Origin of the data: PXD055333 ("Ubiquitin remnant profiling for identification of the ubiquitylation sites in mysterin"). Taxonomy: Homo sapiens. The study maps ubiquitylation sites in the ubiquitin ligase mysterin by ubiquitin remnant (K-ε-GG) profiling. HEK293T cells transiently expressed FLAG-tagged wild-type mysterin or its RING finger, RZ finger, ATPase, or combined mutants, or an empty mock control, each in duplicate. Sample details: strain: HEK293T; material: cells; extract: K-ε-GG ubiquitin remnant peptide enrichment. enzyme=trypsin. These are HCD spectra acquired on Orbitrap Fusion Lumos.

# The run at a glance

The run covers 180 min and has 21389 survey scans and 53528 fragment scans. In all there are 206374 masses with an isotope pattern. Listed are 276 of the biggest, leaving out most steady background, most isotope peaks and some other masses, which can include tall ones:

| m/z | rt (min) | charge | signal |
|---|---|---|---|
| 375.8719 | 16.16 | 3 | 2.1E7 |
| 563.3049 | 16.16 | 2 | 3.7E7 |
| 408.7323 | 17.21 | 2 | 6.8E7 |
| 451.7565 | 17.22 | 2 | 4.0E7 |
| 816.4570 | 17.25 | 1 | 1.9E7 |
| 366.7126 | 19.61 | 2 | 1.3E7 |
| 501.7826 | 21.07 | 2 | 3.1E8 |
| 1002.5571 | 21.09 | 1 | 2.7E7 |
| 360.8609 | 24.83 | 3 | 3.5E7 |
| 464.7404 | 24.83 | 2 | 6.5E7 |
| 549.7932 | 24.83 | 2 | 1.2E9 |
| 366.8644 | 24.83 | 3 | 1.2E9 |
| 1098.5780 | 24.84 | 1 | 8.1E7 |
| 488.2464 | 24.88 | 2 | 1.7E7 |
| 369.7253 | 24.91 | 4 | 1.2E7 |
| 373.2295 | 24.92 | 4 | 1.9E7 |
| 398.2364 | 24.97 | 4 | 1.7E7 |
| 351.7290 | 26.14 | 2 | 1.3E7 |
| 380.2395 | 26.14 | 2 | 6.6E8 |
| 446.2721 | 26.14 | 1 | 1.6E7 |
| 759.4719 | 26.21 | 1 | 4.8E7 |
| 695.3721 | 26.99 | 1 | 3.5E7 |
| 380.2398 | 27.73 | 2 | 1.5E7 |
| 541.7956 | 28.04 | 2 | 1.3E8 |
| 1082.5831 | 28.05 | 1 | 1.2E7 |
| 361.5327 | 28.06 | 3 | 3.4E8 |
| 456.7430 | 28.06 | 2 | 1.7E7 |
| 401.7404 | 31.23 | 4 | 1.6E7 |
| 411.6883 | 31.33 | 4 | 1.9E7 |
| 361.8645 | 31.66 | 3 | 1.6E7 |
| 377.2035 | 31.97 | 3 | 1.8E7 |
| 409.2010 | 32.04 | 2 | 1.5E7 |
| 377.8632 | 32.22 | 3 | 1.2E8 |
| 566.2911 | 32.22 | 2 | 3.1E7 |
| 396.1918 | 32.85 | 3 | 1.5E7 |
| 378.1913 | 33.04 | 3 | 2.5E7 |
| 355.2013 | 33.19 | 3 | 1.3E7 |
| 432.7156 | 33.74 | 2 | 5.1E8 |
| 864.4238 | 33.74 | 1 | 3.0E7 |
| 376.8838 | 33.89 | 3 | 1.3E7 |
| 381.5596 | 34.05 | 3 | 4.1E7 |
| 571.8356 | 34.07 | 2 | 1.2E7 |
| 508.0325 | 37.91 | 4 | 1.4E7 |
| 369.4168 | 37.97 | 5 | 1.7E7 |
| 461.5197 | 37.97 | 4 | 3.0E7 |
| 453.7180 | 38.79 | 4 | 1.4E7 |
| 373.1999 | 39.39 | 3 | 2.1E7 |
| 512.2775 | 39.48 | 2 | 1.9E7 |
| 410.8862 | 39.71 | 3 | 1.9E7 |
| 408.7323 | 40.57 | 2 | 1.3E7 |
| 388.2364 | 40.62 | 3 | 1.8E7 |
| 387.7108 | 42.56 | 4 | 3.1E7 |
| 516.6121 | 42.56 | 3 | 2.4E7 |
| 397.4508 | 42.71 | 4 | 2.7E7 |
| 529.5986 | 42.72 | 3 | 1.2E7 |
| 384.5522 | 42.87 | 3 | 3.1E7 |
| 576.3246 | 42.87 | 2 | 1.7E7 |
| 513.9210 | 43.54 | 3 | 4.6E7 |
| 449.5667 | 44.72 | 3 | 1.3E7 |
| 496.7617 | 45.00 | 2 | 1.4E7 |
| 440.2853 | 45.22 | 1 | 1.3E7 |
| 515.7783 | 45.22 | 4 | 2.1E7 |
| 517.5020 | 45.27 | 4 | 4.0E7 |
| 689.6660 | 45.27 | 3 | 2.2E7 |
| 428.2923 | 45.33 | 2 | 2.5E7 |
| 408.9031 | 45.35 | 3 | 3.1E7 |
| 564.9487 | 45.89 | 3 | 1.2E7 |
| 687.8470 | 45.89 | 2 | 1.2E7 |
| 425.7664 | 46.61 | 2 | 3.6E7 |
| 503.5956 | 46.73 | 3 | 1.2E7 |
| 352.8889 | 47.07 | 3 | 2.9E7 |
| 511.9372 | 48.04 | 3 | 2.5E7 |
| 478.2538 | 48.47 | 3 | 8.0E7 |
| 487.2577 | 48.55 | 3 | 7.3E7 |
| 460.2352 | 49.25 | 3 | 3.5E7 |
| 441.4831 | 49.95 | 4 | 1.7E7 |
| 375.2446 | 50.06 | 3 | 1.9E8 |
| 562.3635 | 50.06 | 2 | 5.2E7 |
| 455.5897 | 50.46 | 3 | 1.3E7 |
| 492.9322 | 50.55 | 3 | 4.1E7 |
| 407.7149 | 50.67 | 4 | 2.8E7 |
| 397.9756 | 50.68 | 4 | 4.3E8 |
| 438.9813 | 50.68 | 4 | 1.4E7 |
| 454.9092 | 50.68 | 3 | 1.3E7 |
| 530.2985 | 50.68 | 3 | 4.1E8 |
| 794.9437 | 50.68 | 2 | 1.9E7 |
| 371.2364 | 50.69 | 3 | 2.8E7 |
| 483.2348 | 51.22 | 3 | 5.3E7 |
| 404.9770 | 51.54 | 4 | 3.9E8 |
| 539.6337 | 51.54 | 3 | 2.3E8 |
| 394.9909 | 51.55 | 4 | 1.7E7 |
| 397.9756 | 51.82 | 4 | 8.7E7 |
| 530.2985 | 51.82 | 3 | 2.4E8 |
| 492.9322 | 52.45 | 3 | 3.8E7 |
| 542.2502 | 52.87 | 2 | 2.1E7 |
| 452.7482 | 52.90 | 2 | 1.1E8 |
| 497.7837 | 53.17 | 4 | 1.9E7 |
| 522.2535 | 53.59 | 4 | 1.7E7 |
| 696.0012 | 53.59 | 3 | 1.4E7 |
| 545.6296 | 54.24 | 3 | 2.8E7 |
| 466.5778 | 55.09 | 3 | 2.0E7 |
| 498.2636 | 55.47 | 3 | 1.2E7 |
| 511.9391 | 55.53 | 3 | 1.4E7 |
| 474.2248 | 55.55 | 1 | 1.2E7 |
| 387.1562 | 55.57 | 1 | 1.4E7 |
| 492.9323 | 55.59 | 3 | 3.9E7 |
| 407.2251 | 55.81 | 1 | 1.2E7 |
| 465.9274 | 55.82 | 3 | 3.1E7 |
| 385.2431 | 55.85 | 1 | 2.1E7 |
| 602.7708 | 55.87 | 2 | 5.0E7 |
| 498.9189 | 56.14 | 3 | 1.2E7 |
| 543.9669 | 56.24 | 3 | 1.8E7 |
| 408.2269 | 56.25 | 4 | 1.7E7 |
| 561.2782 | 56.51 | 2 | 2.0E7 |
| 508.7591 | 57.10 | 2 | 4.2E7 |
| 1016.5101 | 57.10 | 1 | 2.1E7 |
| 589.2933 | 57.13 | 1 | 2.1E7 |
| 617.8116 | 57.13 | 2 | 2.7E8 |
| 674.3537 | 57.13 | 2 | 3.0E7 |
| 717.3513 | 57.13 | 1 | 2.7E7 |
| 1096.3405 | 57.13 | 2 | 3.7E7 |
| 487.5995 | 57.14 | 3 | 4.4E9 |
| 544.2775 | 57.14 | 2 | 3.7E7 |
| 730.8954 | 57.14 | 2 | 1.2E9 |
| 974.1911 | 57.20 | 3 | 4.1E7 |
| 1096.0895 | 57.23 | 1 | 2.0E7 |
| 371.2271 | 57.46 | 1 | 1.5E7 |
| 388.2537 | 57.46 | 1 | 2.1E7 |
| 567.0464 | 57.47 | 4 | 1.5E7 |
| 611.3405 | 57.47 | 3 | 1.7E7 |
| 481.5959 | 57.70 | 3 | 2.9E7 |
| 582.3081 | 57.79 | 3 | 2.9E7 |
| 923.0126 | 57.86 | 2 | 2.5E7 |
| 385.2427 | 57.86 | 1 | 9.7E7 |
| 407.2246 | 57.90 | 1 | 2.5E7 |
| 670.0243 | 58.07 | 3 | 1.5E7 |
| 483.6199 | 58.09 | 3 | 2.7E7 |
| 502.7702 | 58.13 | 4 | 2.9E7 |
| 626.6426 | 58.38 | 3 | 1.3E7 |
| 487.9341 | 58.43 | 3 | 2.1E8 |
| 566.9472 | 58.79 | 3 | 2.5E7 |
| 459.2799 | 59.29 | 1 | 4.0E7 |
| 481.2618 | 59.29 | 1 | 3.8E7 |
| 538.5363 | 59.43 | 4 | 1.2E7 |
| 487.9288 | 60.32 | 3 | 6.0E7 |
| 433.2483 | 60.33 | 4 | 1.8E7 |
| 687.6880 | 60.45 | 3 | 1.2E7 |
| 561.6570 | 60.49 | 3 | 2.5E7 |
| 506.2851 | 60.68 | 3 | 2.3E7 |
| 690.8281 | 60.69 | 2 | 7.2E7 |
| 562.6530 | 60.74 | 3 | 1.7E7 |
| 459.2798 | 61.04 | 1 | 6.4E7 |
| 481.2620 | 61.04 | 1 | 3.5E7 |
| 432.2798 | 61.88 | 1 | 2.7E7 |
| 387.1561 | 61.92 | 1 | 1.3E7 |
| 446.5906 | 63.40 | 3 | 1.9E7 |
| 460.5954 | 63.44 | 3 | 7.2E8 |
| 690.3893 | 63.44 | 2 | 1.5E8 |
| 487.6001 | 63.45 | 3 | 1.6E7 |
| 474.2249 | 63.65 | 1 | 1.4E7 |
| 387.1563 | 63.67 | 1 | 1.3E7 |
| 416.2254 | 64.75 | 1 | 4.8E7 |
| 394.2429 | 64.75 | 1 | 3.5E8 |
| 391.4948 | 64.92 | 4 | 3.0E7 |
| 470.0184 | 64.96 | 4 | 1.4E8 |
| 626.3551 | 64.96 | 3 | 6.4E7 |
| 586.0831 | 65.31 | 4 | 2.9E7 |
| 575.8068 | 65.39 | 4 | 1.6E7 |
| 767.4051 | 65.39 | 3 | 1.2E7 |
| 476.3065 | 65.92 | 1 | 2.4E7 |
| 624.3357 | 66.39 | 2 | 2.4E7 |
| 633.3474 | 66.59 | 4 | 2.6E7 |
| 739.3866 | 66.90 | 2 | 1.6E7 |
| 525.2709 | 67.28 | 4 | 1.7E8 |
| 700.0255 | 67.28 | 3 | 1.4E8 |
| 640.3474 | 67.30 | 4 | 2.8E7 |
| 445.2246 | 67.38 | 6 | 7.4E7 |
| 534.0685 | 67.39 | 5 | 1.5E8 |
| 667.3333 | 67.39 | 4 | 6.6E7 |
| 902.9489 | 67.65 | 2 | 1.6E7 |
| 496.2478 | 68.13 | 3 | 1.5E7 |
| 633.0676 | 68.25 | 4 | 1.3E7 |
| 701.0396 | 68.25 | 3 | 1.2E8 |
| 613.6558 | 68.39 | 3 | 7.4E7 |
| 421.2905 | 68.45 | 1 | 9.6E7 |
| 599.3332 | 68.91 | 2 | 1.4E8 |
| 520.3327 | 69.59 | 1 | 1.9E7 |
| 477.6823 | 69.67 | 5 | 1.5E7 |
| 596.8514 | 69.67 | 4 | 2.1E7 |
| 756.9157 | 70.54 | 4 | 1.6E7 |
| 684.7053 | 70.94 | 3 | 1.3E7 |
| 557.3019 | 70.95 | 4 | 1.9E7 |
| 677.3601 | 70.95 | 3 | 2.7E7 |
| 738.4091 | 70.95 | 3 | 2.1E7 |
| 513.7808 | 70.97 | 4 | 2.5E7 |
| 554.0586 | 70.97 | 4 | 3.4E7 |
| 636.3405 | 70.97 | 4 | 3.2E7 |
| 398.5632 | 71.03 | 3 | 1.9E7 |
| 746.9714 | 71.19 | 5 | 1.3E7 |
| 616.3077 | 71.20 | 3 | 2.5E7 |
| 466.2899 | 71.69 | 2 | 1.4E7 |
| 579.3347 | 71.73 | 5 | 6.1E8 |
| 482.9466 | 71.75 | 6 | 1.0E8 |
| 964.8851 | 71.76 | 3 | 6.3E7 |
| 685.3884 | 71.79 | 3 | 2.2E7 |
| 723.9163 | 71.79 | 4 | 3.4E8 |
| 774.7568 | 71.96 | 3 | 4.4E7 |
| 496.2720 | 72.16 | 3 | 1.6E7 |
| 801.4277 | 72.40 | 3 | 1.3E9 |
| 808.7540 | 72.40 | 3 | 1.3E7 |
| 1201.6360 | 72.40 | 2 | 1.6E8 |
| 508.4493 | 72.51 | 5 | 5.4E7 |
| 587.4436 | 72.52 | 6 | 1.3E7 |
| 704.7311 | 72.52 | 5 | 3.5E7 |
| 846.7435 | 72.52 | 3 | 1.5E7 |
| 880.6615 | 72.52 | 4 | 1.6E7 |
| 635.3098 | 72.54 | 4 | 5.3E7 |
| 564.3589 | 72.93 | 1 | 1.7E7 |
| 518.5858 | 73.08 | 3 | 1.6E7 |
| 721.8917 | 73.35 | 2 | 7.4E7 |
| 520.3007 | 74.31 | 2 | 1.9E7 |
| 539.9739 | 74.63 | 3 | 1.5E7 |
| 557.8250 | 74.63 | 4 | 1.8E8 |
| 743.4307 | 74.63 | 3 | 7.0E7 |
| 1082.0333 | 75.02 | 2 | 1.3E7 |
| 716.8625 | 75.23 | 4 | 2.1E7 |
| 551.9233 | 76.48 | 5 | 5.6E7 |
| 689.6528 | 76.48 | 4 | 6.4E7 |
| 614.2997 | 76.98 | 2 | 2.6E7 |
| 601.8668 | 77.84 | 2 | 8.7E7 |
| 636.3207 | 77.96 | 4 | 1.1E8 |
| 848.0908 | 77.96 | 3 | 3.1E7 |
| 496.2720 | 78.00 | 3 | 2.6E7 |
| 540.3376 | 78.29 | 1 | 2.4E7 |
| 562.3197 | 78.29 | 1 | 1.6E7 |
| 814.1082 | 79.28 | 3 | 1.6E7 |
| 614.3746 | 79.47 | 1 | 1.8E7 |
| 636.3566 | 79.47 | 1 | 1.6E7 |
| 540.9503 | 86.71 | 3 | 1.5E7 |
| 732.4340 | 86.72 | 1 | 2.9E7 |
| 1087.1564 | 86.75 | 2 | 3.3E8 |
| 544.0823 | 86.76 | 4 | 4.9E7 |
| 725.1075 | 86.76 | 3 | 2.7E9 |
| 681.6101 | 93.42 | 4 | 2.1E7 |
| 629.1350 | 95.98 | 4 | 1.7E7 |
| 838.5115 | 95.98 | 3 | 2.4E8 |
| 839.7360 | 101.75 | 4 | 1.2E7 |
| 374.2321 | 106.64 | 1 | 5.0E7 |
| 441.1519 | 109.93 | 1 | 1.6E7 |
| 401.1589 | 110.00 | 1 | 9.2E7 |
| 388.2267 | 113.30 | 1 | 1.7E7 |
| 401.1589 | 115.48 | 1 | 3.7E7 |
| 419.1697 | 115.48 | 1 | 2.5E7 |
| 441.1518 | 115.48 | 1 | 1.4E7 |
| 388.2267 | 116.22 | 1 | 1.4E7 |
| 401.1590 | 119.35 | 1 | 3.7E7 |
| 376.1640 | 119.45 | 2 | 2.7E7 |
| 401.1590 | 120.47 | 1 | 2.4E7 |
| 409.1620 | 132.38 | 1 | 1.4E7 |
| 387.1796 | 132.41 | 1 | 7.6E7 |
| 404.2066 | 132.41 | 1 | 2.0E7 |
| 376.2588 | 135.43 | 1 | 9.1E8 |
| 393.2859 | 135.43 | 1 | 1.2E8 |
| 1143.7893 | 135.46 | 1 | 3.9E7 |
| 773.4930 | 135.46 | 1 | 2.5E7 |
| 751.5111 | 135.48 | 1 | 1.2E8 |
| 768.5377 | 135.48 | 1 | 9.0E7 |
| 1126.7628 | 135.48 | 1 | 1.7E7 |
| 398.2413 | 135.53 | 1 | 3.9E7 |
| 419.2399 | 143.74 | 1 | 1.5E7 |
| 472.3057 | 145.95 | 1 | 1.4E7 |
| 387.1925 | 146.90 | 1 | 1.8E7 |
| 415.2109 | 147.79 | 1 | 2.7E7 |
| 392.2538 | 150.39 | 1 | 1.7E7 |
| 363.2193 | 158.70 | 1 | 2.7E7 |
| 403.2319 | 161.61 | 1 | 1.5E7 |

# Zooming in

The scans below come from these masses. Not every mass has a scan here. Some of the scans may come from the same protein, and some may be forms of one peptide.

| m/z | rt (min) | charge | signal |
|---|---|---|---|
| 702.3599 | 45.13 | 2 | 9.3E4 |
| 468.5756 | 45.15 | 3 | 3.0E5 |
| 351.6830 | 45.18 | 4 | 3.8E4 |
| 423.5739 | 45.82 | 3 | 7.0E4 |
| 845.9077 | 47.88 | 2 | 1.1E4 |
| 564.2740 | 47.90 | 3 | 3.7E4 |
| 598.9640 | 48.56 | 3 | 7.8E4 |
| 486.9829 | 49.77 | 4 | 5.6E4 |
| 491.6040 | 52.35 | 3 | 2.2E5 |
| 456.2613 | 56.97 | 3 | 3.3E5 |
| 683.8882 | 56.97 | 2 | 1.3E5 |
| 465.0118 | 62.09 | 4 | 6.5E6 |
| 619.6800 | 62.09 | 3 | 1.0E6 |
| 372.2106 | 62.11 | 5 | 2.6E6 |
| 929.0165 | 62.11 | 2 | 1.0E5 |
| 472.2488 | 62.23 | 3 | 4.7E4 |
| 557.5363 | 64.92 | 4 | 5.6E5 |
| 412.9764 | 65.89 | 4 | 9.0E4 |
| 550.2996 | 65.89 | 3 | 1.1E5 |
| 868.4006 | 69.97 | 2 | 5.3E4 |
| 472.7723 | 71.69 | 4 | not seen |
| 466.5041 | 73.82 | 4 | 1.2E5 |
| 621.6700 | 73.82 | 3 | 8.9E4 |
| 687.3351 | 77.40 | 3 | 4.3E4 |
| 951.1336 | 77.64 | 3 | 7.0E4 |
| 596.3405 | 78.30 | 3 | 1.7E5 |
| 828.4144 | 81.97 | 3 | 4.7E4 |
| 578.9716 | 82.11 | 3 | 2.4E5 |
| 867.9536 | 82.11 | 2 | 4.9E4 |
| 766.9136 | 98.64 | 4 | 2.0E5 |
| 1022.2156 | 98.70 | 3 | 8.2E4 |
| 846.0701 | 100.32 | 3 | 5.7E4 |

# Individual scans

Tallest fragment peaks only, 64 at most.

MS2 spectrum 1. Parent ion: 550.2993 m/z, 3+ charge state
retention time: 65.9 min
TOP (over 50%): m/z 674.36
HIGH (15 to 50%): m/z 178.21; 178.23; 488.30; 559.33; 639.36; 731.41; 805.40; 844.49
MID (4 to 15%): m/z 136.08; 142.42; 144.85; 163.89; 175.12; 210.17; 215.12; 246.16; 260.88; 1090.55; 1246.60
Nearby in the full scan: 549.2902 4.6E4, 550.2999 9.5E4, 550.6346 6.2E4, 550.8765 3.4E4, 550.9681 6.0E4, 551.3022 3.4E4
Peptide candidates:
1) KVQIFDLMDAK[+114.0429]AR: 0.99
Protein: Serine/threonine-protein kinase Nek7 (NEK7, Q8TDX7)
Peak labels:
y1	175.12
y2	246.16
y3	488.30
y4	559.33
y5	674.36
b6	731.41
y6	805.40
b7	844.49
b9	1090.55

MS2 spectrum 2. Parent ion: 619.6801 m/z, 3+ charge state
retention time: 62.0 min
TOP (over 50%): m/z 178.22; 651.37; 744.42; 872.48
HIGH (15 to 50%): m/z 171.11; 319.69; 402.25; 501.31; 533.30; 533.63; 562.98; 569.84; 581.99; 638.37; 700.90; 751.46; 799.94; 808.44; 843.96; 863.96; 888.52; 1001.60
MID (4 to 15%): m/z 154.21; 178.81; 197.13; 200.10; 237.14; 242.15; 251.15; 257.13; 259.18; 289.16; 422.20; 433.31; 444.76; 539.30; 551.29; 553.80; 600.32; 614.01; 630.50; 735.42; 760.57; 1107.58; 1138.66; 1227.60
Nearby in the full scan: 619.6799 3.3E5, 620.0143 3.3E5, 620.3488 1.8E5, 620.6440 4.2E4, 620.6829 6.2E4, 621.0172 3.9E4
Peptide candidates:
1) LGAQSVYHLHIHVLGGR: 0.99
Protein: Adenosine 5'-monophosphoramidase HINT2 (HINT2, Q9BX68)
Peak labels:
b2	171.11
internal AQ	200.10
internal HV	237.14
b3	242.15
internal HL	251.15
internal GAQ	257.13
y3	289.16
y6^2+	319.69
y4	402.25
y8^2+	444.76
y5	501.31
y14^3+	539.30
b10^2+	553.80
y15^3+	562.98
y10^2+	569.84
y16^3+	581.99
precursor-17^3+	614.01
y6	638.37
y11^2+	651.37
y12^2+	700.90
y13-18^2+	735.42
y13^2+	744.42
y7	751.46
y14-17^2+	799.94
y14^2+	808.44
y15^2+	843.96
y16-17^2+	863.96
y16^2+	872.48
y8	888.52
y9	1001.60
y10	1138.66

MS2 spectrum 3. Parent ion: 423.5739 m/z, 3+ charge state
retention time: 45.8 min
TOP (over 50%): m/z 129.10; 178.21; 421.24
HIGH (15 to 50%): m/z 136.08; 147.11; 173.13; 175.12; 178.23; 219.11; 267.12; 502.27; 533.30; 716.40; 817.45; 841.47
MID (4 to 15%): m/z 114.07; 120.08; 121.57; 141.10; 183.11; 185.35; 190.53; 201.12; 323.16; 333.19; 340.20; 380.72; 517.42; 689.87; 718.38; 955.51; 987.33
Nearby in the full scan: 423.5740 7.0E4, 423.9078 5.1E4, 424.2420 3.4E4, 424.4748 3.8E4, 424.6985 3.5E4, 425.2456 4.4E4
Peptide candidates:
1) LSLNPK[+114.0429]NVNR: 0.99
Protein: Protein RRP5 homolog (PDCD11, Q14690)
Peak labels:
a2	173.13
y1	175.12
b2-18	183.11
b2	201.12
y6^2+	421.24
y4	502.27
y6	841.47
y7	955.51

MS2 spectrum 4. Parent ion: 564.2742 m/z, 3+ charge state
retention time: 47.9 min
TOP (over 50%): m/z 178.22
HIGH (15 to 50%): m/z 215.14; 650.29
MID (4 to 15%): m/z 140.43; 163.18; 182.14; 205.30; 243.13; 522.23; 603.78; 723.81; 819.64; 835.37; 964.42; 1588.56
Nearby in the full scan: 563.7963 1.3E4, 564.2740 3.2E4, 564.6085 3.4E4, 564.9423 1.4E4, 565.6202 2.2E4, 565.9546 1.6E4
Peptide candidates:
1) LEEIK[+114.0429]ENAQDTMR: 0.99
Protein: Torsin-1A-interacting protein 2 (TOR1AIP2, Q8NFQ8)
Peak labels:
a2	215.14
b2	243.13
y4	522.23
y9^2+	603.78
y5	650.29
y7	835.37
y8	964.42

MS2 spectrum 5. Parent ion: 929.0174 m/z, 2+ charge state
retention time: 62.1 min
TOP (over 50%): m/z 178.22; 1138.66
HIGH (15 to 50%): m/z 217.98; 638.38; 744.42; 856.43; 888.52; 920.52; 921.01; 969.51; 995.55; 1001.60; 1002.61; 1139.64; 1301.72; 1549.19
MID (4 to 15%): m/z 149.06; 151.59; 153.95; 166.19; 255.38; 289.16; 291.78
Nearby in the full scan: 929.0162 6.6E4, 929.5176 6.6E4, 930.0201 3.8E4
The same neutral mass as scan 2, in a different charge state and at about the same time. Recurring here: scan 2's y3, y6, y8, y9, y10 and y13^2+.
Peptide candidates:
1) LGAQSVYHLHIHVLGGR: 0.90
Protein: Adenosine 5'-monophosphoramidase HINT2 (HINT2, Q9BX68)
Peak labels:
y3	289.16
y6	638.38
y13^2+	744.42
b8	856.43
y8	888.52
precursor-17^2+	920.52
b9	969.51
y9	1001.60
y10	1138.66
y11	1301.72

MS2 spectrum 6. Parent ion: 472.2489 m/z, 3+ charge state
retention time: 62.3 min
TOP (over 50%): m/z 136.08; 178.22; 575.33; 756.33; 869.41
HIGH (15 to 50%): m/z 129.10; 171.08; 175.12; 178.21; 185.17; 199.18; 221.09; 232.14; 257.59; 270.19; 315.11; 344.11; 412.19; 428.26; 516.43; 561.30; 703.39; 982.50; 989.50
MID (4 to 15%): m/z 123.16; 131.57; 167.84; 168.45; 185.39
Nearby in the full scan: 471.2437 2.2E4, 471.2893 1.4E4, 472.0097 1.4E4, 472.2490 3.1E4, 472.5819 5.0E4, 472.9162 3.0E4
Peptide candidates:
1) YGVIILDEAHER: 0.90
Protein: ATP-dependent RNA helicase DHX15 (DHX15, O43143)
Peak labels:
immonium Y	136.08
y1	175.12
b2	221.09
y6	756.33
y7	869.41
y8	982.50

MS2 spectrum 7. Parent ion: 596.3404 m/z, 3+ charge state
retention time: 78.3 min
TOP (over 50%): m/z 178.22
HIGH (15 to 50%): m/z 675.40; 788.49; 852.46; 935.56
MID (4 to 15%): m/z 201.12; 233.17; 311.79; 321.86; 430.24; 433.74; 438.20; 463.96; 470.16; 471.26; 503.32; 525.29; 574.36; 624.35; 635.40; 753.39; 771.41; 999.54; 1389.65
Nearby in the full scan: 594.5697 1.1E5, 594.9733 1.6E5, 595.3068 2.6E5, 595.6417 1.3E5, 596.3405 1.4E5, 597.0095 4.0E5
Peptide candidates:
1) DIK[+114.0429]PANVFITATGVVK: 0.99
Protein: Serine/threonine-protein kinase Nek7 (NEK7, Q8TDX7) (or a close relative)
Peak labels:
a2	201.12
b3	471.26
y5	503.32
y6	574.36
y7	675.40
b6	753.39
b14^2+	771.41
y8	788.49
b7	852.46
y9	935.56
b8	999.54

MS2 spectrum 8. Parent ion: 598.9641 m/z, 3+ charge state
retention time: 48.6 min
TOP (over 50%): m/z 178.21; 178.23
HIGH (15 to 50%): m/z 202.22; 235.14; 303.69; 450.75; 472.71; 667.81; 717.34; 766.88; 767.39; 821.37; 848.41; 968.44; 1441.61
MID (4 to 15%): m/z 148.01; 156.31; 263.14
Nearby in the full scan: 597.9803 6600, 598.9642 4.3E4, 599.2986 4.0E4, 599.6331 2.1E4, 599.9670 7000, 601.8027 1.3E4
Peptide candidates:
1) VYVVGTAHFSDDSK[+114.0429]R: 0.90
Protein: TraB domain-containing protein (TRABD, Q9H4I3)
Peak labels:
a2	235.14
b2	263.14
y11^2+	667.81
y12^2+	717.34
y13^2+	766.88
y13^2+ iso1	767.39
y6	821.37
y14^2+	848.41
y7	968.44

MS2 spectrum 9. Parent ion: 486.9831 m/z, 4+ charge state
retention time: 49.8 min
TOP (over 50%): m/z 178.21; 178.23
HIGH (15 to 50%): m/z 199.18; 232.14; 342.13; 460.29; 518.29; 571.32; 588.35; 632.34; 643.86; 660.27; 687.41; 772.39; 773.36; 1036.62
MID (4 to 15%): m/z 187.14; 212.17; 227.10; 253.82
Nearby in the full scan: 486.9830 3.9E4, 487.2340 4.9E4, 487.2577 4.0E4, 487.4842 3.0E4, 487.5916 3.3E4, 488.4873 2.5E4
Peptide candidates:
1) LTWHAYPEDAENK[+114.0429]EK: 0.55
2) another sequence or form: 0.45
Protein: Chromobox protein homolog 5 (CBX5, P45973), if the peptide is right
Peak labels:
a2	187.14
y3	518.29
y4	632.34
b6	772.39

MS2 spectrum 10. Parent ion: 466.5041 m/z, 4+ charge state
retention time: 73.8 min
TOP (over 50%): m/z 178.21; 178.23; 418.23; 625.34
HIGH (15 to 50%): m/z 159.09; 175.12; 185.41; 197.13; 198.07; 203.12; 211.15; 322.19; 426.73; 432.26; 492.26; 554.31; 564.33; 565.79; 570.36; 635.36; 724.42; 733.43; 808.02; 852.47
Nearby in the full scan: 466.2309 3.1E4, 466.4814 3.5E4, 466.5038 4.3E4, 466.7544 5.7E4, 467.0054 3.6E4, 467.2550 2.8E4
Peptide candidates:
1) KALVTGYFMQVAHLER: 0.99
Protein: ATP-dependent RNA helicase DHX15 (DHX15, O43143)
Peak labels:
y1	175.12
internal AHL	322.19
y7-17^2+	418.23
y7^2+	426.73
y8^2+	492.26
y4	554.31
y9^2+	565.79
b6	570.36
y5	625.34
y6	724.42
b7	733.43
y7	852.47

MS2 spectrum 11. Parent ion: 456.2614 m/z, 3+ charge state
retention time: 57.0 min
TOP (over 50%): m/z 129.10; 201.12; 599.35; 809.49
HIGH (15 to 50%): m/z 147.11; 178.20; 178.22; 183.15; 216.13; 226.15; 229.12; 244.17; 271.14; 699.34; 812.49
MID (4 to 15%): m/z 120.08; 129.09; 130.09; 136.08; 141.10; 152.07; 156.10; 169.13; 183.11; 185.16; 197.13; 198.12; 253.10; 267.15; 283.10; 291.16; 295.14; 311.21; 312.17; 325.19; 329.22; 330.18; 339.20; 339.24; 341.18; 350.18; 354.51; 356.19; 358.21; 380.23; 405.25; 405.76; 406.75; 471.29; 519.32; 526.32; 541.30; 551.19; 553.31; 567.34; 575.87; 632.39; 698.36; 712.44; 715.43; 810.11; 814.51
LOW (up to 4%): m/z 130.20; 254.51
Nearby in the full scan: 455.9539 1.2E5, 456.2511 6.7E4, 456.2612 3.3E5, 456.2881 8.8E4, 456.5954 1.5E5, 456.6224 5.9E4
Peptide candidates:
1) DLSK[+114.0429]PIGALNPK: 0.99
Protein: Lipopolysaccharide-responsive and beige-like anchor protein (LRBA, P50851) (or a close relative)
Peak labels:
y1-18	129.10
y1-17	130.09
y1	147.11
a2	201.12
y2-18	226.15
b2	229.12
y2	244.17
internal LNP	325.19
internal PIGA	339.20
y3-17	341.18
internal GALN	356.19
y3	358.21
y8^2+	405.25
y4	471.29
y9^2+	526.32
b10-18^2+	553.31
y6	599.35
y7	712.44
y8	809.49

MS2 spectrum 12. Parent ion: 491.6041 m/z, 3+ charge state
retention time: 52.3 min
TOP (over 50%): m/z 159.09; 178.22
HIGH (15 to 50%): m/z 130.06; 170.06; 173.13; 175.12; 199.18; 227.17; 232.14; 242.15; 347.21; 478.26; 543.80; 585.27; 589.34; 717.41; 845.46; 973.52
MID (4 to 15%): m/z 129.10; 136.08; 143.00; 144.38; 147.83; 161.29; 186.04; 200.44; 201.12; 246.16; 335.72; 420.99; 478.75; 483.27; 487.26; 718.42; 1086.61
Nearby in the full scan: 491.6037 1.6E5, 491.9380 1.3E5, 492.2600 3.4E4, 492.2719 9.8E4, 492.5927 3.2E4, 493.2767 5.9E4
Peptide candidates:
1) WSLLQQQK[+114.0429]TAR: 0.99
Protein: Keratin, type II cytoskeletal 8 (KRT8, P05787) (or a close relative)
Peak labels:
immonium W	159.09
internal SL-28	173.13
y1	175.12
internal LL-28	199.18
internal SL	201.12
internal LL	227.17
internal LQ	242.15
y2	246.16
y3	347.21
y7-18^2+	478.26
y7-17^2+	478.75
y7^2+	487.26
y8^2+	543.80
y4	589.34
y5	717.41
y6	845.46
y7	973.52
y8	1086.61

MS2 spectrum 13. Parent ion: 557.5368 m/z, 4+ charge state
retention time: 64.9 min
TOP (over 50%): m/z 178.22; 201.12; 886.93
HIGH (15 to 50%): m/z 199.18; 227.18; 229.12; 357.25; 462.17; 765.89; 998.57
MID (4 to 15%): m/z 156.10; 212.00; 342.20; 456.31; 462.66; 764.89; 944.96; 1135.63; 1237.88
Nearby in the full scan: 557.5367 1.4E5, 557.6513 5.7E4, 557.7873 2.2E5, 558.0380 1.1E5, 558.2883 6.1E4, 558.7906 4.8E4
Peptide candidates:
1) LLDIDETEYHADGGK[+114.0429]VPIK: 0.90
Protein: Receptor tyrosine-protein kinase erbB-2 (ERBB2, P04626)
Peak labels:
a2	199.18
internal LD-28	201.12
b2	227.18
internal LD	229.12
b3	342.20
y3	357.25
y4	456.31
y13^2+	764.89
y15^2+	886.93
y9	998.57
y10	1135.63

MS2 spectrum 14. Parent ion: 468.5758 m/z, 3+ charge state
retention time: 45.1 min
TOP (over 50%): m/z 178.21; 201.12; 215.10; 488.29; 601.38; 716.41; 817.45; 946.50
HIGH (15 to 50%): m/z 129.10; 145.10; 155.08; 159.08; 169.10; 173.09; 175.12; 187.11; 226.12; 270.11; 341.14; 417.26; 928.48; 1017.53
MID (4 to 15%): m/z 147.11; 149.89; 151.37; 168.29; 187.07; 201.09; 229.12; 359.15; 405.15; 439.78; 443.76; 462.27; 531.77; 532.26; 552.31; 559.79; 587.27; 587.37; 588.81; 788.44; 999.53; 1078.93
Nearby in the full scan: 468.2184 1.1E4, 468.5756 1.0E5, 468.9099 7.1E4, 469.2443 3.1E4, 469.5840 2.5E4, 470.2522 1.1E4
Peptide candidates:
1) VDATAETDLAK[+114.0429]R: 0.99
Protein: Protein disulfide-isomerase A4 (PDIA4, P13667)
Peak labels:
internal AT-28	145.10
internal AT-18	155.08
internal DA-28	159.08
internal AT	173.09
y1	175.12
internal DA	187.07
a2	187.11
internal AE	201.09
internal DL-28	201.12
b2	215.10
internal DL	229.12
internal DATA	359.15
y2	417.26
y3	488.29
y9^2+	559.79
b6	587.27
y4	601.38
y5	716.41
y6	817.45
y7-18	928.48
y7	946.50
y8	1017.53

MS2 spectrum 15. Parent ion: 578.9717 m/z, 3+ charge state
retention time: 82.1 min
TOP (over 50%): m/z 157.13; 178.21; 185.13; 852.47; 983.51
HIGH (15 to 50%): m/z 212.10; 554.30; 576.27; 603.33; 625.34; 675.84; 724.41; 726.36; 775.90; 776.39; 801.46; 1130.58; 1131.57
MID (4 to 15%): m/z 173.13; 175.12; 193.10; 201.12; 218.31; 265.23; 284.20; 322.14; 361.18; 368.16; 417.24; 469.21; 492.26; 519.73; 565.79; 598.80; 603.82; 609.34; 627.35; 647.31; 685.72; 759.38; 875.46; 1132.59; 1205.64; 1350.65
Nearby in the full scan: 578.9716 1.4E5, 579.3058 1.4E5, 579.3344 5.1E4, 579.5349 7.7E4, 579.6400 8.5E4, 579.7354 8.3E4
Relative to scan 10, the neutral mass is about 128.09 Da lighter. Shared peaks include that scan's y1, y4, y5, y6, y7, y8^2+ and y9^2+.
Peptide candidates:
1) ALVTGYFMQVAHLER: 0.99
Protein: ATP-dependent RNA helicase DHX15 (DHX15, O43143)
Peak labels:
a2	157.13
internal VT-28	173.13
y1	175.12
b2	185.13
internal VT	201.12
b3	284.20
internal TGY	322.14
internal GYF	368.16
y3	417.24
y8^2+	492.26
y4	554.30
y9^2+	565.79
y5	625.34
y10^2+	647.31
y11^2+	675.84
y6	724.41
y12^2+	726.36
y13^2+	775.90
y7	852.47
y8	983.51
y9	1130.58
y11	1350.65

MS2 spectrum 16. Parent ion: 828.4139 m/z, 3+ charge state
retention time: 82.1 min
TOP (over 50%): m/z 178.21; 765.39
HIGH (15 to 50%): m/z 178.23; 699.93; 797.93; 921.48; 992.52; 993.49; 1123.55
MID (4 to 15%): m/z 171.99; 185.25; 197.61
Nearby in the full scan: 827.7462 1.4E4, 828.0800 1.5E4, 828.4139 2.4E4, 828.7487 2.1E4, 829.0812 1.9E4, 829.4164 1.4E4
Peptide candidates:
1) ANK[+114.0429]EILDEAYVMAGVGSPYVSR: 0.60
2) another sequence or form: 0.40
Protein: Receptor tyrosine-protein kinase erbB-2 (ERBB2, P04626), if the peptide is right
Peak labels:
y7	765.39
y9	921.48
y10	992.52
y11	1123.55

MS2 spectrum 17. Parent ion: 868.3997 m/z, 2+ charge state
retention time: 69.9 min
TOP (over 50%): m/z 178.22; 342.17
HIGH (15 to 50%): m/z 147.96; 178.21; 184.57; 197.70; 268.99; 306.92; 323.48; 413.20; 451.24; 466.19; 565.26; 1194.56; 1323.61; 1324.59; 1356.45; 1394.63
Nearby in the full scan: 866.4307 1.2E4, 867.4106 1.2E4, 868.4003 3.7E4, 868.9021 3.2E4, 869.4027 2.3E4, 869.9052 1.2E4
Peptide candidates:
1) [+42.0106]-ADLAEC[+57.0215]NIK[+114.0429]VMC[+57.0215]R: 0.90
Protein: Kinesin-1 heavy chain (KIF5B, P33176)
Peak labels:
b3	342.17
b4	413.20
y3	466.19
y4	565.26
y8	1194.56
y9	1323.61
y10	1394.63

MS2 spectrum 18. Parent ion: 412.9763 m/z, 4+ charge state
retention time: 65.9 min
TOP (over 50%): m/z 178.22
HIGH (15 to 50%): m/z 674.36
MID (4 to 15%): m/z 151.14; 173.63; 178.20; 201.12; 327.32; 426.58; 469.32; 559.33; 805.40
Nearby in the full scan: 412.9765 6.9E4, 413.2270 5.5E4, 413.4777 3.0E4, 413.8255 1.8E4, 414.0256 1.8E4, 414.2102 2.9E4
Same neutral mass as scan 1, at another charge and at about the same time. The peaks in common include scan 1's y4, y5 and y6.
Peptide candidates:
1) KVQIFDLMDAK[+114.0429]AR: 0.90
Protein: Serine/threonine-protein kinase Nek7 (NEK7, Q8TDX7)
Peak labels:
b4	469.32
y4	559.33
y5	674.36
y6	805.40

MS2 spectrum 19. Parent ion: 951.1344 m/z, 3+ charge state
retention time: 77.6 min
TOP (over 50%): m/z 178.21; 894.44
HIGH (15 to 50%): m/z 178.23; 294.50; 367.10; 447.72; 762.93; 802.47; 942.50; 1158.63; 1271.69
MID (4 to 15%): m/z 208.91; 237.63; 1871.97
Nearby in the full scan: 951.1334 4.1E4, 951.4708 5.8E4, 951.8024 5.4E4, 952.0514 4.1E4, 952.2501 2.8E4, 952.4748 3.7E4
Peptide candidates:
1) DAETGK[+114.0429]ILWQGTEDLSVPGVEHEAR: 0.60
2) another sequence or form: 0.40
Protein: Retinal rod rhodopsin-sensitive cGMP 3',5'-cyclic phosphodiesterase subunit delta (PDE6D, O43924), if the peptide is right
Peak labels:
y8^2+	447.72
y8	894.44
b8	942.50

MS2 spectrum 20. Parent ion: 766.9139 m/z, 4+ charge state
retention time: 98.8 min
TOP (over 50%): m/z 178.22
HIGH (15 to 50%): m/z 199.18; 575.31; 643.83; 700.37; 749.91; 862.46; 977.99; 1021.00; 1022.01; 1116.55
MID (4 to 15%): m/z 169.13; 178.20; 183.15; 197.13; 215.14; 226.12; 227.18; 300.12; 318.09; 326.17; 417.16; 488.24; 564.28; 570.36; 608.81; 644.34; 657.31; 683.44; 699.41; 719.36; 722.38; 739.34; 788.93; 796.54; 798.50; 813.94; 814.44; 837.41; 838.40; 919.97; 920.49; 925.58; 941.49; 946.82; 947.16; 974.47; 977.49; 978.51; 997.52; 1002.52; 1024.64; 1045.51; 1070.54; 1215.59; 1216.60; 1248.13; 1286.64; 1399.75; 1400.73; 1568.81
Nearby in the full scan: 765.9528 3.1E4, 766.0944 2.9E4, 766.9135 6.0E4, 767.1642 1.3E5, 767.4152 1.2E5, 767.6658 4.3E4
Peptide candidates:
1) ILTK[+114.0429]LLEVSDDPQVLAVAAHDVGEYVR: 0.99
Protein: V-type proton ATPase subunit H (ATP6V1H, Q9UI12)
Peak labels:
internal LT-18	197.13
a2	199.18
internal LT	215.14
internal PQ	226.12
b2	227.18
internal SDD	318.09
internal VSDD	417.16
b4	570.36
y16^3+	575.31
y12^2+	643.83
b5	683.44
y13^2+	700.37
y6	722.38
y14^2+	749.91
b6	796.54
y15^2+	813.94
y15^2+ iso1	814.44
y7	837.41
y16^2+	862.46
y17^2+	919.97
b7	925.58
y25^3+	946.82
y8	974.47
y18^2+	977.49
y18^2+ iso1	977.99
y19^2+	1021.00
b8	1024.64
y9	1045.51
y20^2+	1070.54
y10	1116.55
y11	1215.59
y11 iso1	1216.60
y23^2+	1248.13
y12	1286.64
y13	1399.75

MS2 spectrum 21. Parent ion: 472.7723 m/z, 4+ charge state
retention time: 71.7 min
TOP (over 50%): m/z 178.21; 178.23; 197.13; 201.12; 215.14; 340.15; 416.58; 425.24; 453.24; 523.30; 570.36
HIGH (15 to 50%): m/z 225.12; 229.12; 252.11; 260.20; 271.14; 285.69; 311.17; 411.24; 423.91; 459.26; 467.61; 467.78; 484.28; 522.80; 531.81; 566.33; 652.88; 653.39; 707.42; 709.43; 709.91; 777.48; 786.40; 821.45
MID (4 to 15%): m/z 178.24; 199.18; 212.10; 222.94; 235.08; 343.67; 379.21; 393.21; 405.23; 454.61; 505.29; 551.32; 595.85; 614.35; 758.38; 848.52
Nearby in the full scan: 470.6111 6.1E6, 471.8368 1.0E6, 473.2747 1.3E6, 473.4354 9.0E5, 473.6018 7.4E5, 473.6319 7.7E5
Peptide candidates:
1) EIDLLK[+114.0429]QLNHPNVIK: 0.99
Protein: Serine/threonine-protein kinase Nek7 (NEK7, Q8TDX7)
Peak labels:
internal ID-28	201.12
internal PN	212.10
a2	215.14
b2-18	225.12
internal ID	229.12
internal NH	252.11
y2	260.20
y5^2+	285.69
internal PNV	311.17
b3-18	340.15
y7^2+	411.24
b4-18	453.24
y8-17^2+	459.26
y8^2+	467.78
y9-17^2+	523.30
y9^2+	531.81
b5-18	566.33
y5	570.36
y10^2+	652.88
y6	707.42
y11^2+	709.43
y7	821.45

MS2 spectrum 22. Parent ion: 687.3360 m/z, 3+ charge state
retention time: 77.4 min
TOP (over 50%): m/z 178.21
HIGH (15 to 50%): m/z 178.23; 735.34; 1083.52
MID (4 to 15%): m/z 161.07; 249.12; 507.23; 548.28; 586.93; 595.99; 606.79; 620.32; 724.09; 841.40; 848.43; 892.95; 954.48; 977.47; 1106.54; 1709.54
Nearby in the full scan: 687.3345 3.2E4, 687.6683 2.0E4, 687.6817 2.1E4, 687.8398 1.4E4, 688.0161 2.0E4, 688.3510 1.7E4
Peptide candidates:
1) GLADRC[+57.0215]PALEELDLTAC[+57.0215]R: 0.90
Protein: F-box/LRR-repeat protein 15 (FBXL15, Q9H469)
Peak labels:
y4	507.23
b11^2+	606.79
y5	620.32
y6	735.34
b8	841.40
y7	848.43
b9	954.48
y8	977.47
b10	1083.52

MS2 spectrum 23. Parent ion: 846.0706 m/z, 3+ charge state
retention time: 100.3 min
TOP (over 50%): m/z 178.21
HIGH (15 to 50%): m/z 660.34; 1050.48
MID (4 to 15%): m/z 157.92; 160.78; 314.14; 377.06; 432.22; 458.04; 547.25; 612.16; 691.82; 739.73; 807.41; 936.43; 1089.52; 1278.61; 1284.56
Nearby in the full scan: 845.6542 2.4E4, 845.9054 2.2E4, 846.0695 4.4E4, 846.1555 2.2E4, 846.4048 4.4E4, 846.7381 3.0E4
Peptide candidates:
1) DPTQDAEFLK[+114.0429]NLNEFLDAEGR: 0.90
Protein: Paraneoplastic antigen-like protein 8A (PNMA8A, Q86V59)
Peak labels:
b3	314.14
y4	432.22
y5	547.25
y6	660.34
y7	807.41
y8	936.43
y9	1050.48

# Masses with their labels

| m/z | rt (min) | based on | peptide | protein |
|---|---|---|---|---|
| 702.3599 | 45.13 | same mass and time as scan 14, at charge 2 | VDATAETDLAK[+114.0429]R | PDIA4 |
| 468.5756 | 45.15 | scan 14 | VDATAETDLAK[+114.0429]R | PDIA4 |
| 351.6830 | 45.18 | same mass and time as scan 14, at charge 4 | VDATAETDLAK[+114.0429]R | PDIA4 |
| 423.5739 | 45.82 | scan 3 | LSLNPK[+114.0429]NVNR | PDCD11 |
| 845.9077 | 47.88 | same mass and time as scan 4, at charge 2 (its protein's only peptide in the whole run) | LEEIK[+114.0429]ENAQDTMR | TOR1AIP2 (rests on one peptide) |
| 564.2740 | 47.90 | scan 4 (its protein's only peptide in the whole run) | LEEIK[+114.0429]ENAQDTMR | TOR1AIP2 (rests on one peptide) |
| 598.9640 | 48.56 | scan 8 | VYVVGTAHFSDDSK[+114.0429]R | TRABD |
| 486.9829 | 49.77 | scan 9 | LTWHAYPEDAENK[+114.0429]EK (uncertain) | CBX5, if the peptide is right |
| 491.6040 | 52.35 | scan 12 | WSLLQQQK[+114.0429]TAR | KRT8 (or a close relative) |
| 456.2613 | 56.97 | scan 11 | DLSK[+114.0429]PIGALNPK | LRBA (or a close relative) |
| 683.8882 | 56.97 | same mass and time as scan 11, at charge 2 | DLSK[+114.0429]PIGALNPK | LRBA (or a close relative) |
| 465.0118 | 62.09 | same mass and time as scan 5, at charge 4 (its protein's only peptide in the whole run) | LGAQSVYHLHIHVLGGR | HINT2 (rests on one peptide) |
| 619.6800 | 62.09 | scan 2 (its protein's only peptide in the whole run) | LGAQSVYHLHIHVLGGR | HINT2 (rests on one peptide) |
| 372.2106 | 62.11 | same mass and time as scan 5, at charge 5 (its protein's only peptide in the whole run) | LGAQSVYHLHIHVLGGR | HINT2 (rests on one peptide) |
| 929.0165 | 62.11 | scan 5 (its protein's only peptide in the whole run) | LGAQSVYHLHIHVLGGR | HINT2 (rests on one peptide) |
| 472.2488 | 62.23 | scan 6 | YGVIILDEAHER | DHX15 |
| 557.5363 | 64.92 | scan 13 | LLDIDETEYHADGGK[+114.0429]VPIK | ERBB2 |
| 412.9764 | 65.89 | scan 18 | KVQIFDLMDAK[+114.0429]AR | NEK7 |
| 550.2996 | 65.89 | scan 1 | KVQIFDLMDAK[+114.0429]AR | NEK7 |
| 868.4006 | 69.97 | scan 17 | [+42.0106]-ADLAEC[+57.0215]NIK[+114.0429]VMC[+57.0215]R | KIF5B |
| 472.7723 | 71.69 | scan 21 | EIDLLK[+114.0429]QLNHPNVIK | NEK7 |
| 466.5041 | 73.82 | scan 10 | KALVTGYFMQVAHLER | DHX15 |
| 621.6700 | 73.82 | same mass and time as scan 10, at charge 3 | KALVTGYFMQVAHLER | DHX15 |
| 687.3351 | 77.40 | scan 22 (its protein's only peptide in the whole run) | GLADRC[+57.0215]PALEELDLTAC[+57.0215]R | FBXL15 (rests on one peptide) |
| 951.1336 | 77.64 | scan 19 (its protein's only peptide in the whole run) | DAETGK[+114.0429]ILWQGTEDLSVPGVEHEAR (uncertain) | PDE6D, if the peptide is right (rests on one peptide) |
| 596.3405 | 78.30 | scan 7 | DIK[+114.0429]PANVFITATGVVK | NEK7 (or a close relative) |
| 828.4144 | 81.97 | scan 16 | ANK[+114.0429]EILDEAYVMAGVGSPYVSR (uncertain) | ERBB2, if the peptide is right |
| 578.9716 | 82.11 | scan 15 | ALVTGYFMQVAHLER | DHX15 |
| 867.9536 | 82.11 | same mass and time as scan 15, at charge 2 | ALVTGYFMQVAHLER | DHX15 |
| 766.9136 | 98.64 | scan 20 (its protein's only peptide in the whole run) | ILTK[+114.0429]LLEVSDDPQVLAVAAHDVGEYVR | ATP6V1H (rests on one peptide) |
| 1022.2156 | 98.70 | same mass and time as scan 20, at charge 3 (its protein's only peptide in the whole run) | ILTK[+114.0429]LLEVSDDPQVLAVAAHDVGEYVR | ATP6V1H (rests on one peptide) |
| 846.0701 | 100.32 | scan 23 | DPTQDAEFLK[+114.0429]NLNEFLDAEGR | PNMA8A |

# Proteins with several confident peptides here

- Scans 1, 7, 18 and 21: 3 peptides of Serine/threonine-protein kinase Nek7 (NEK7, Q8TDX7). These scans cover residues 64-76, 82-96 and 161-176 of its 302 residues. 1 of the peptides could also come from a close relative.
- Scans 6, 10 and 15: 3 peptides of ATP-dependent RNA helicase DHX15 (DHX15, O43143). These scans cover residues 254-265 and 691-706 of its 795 residues.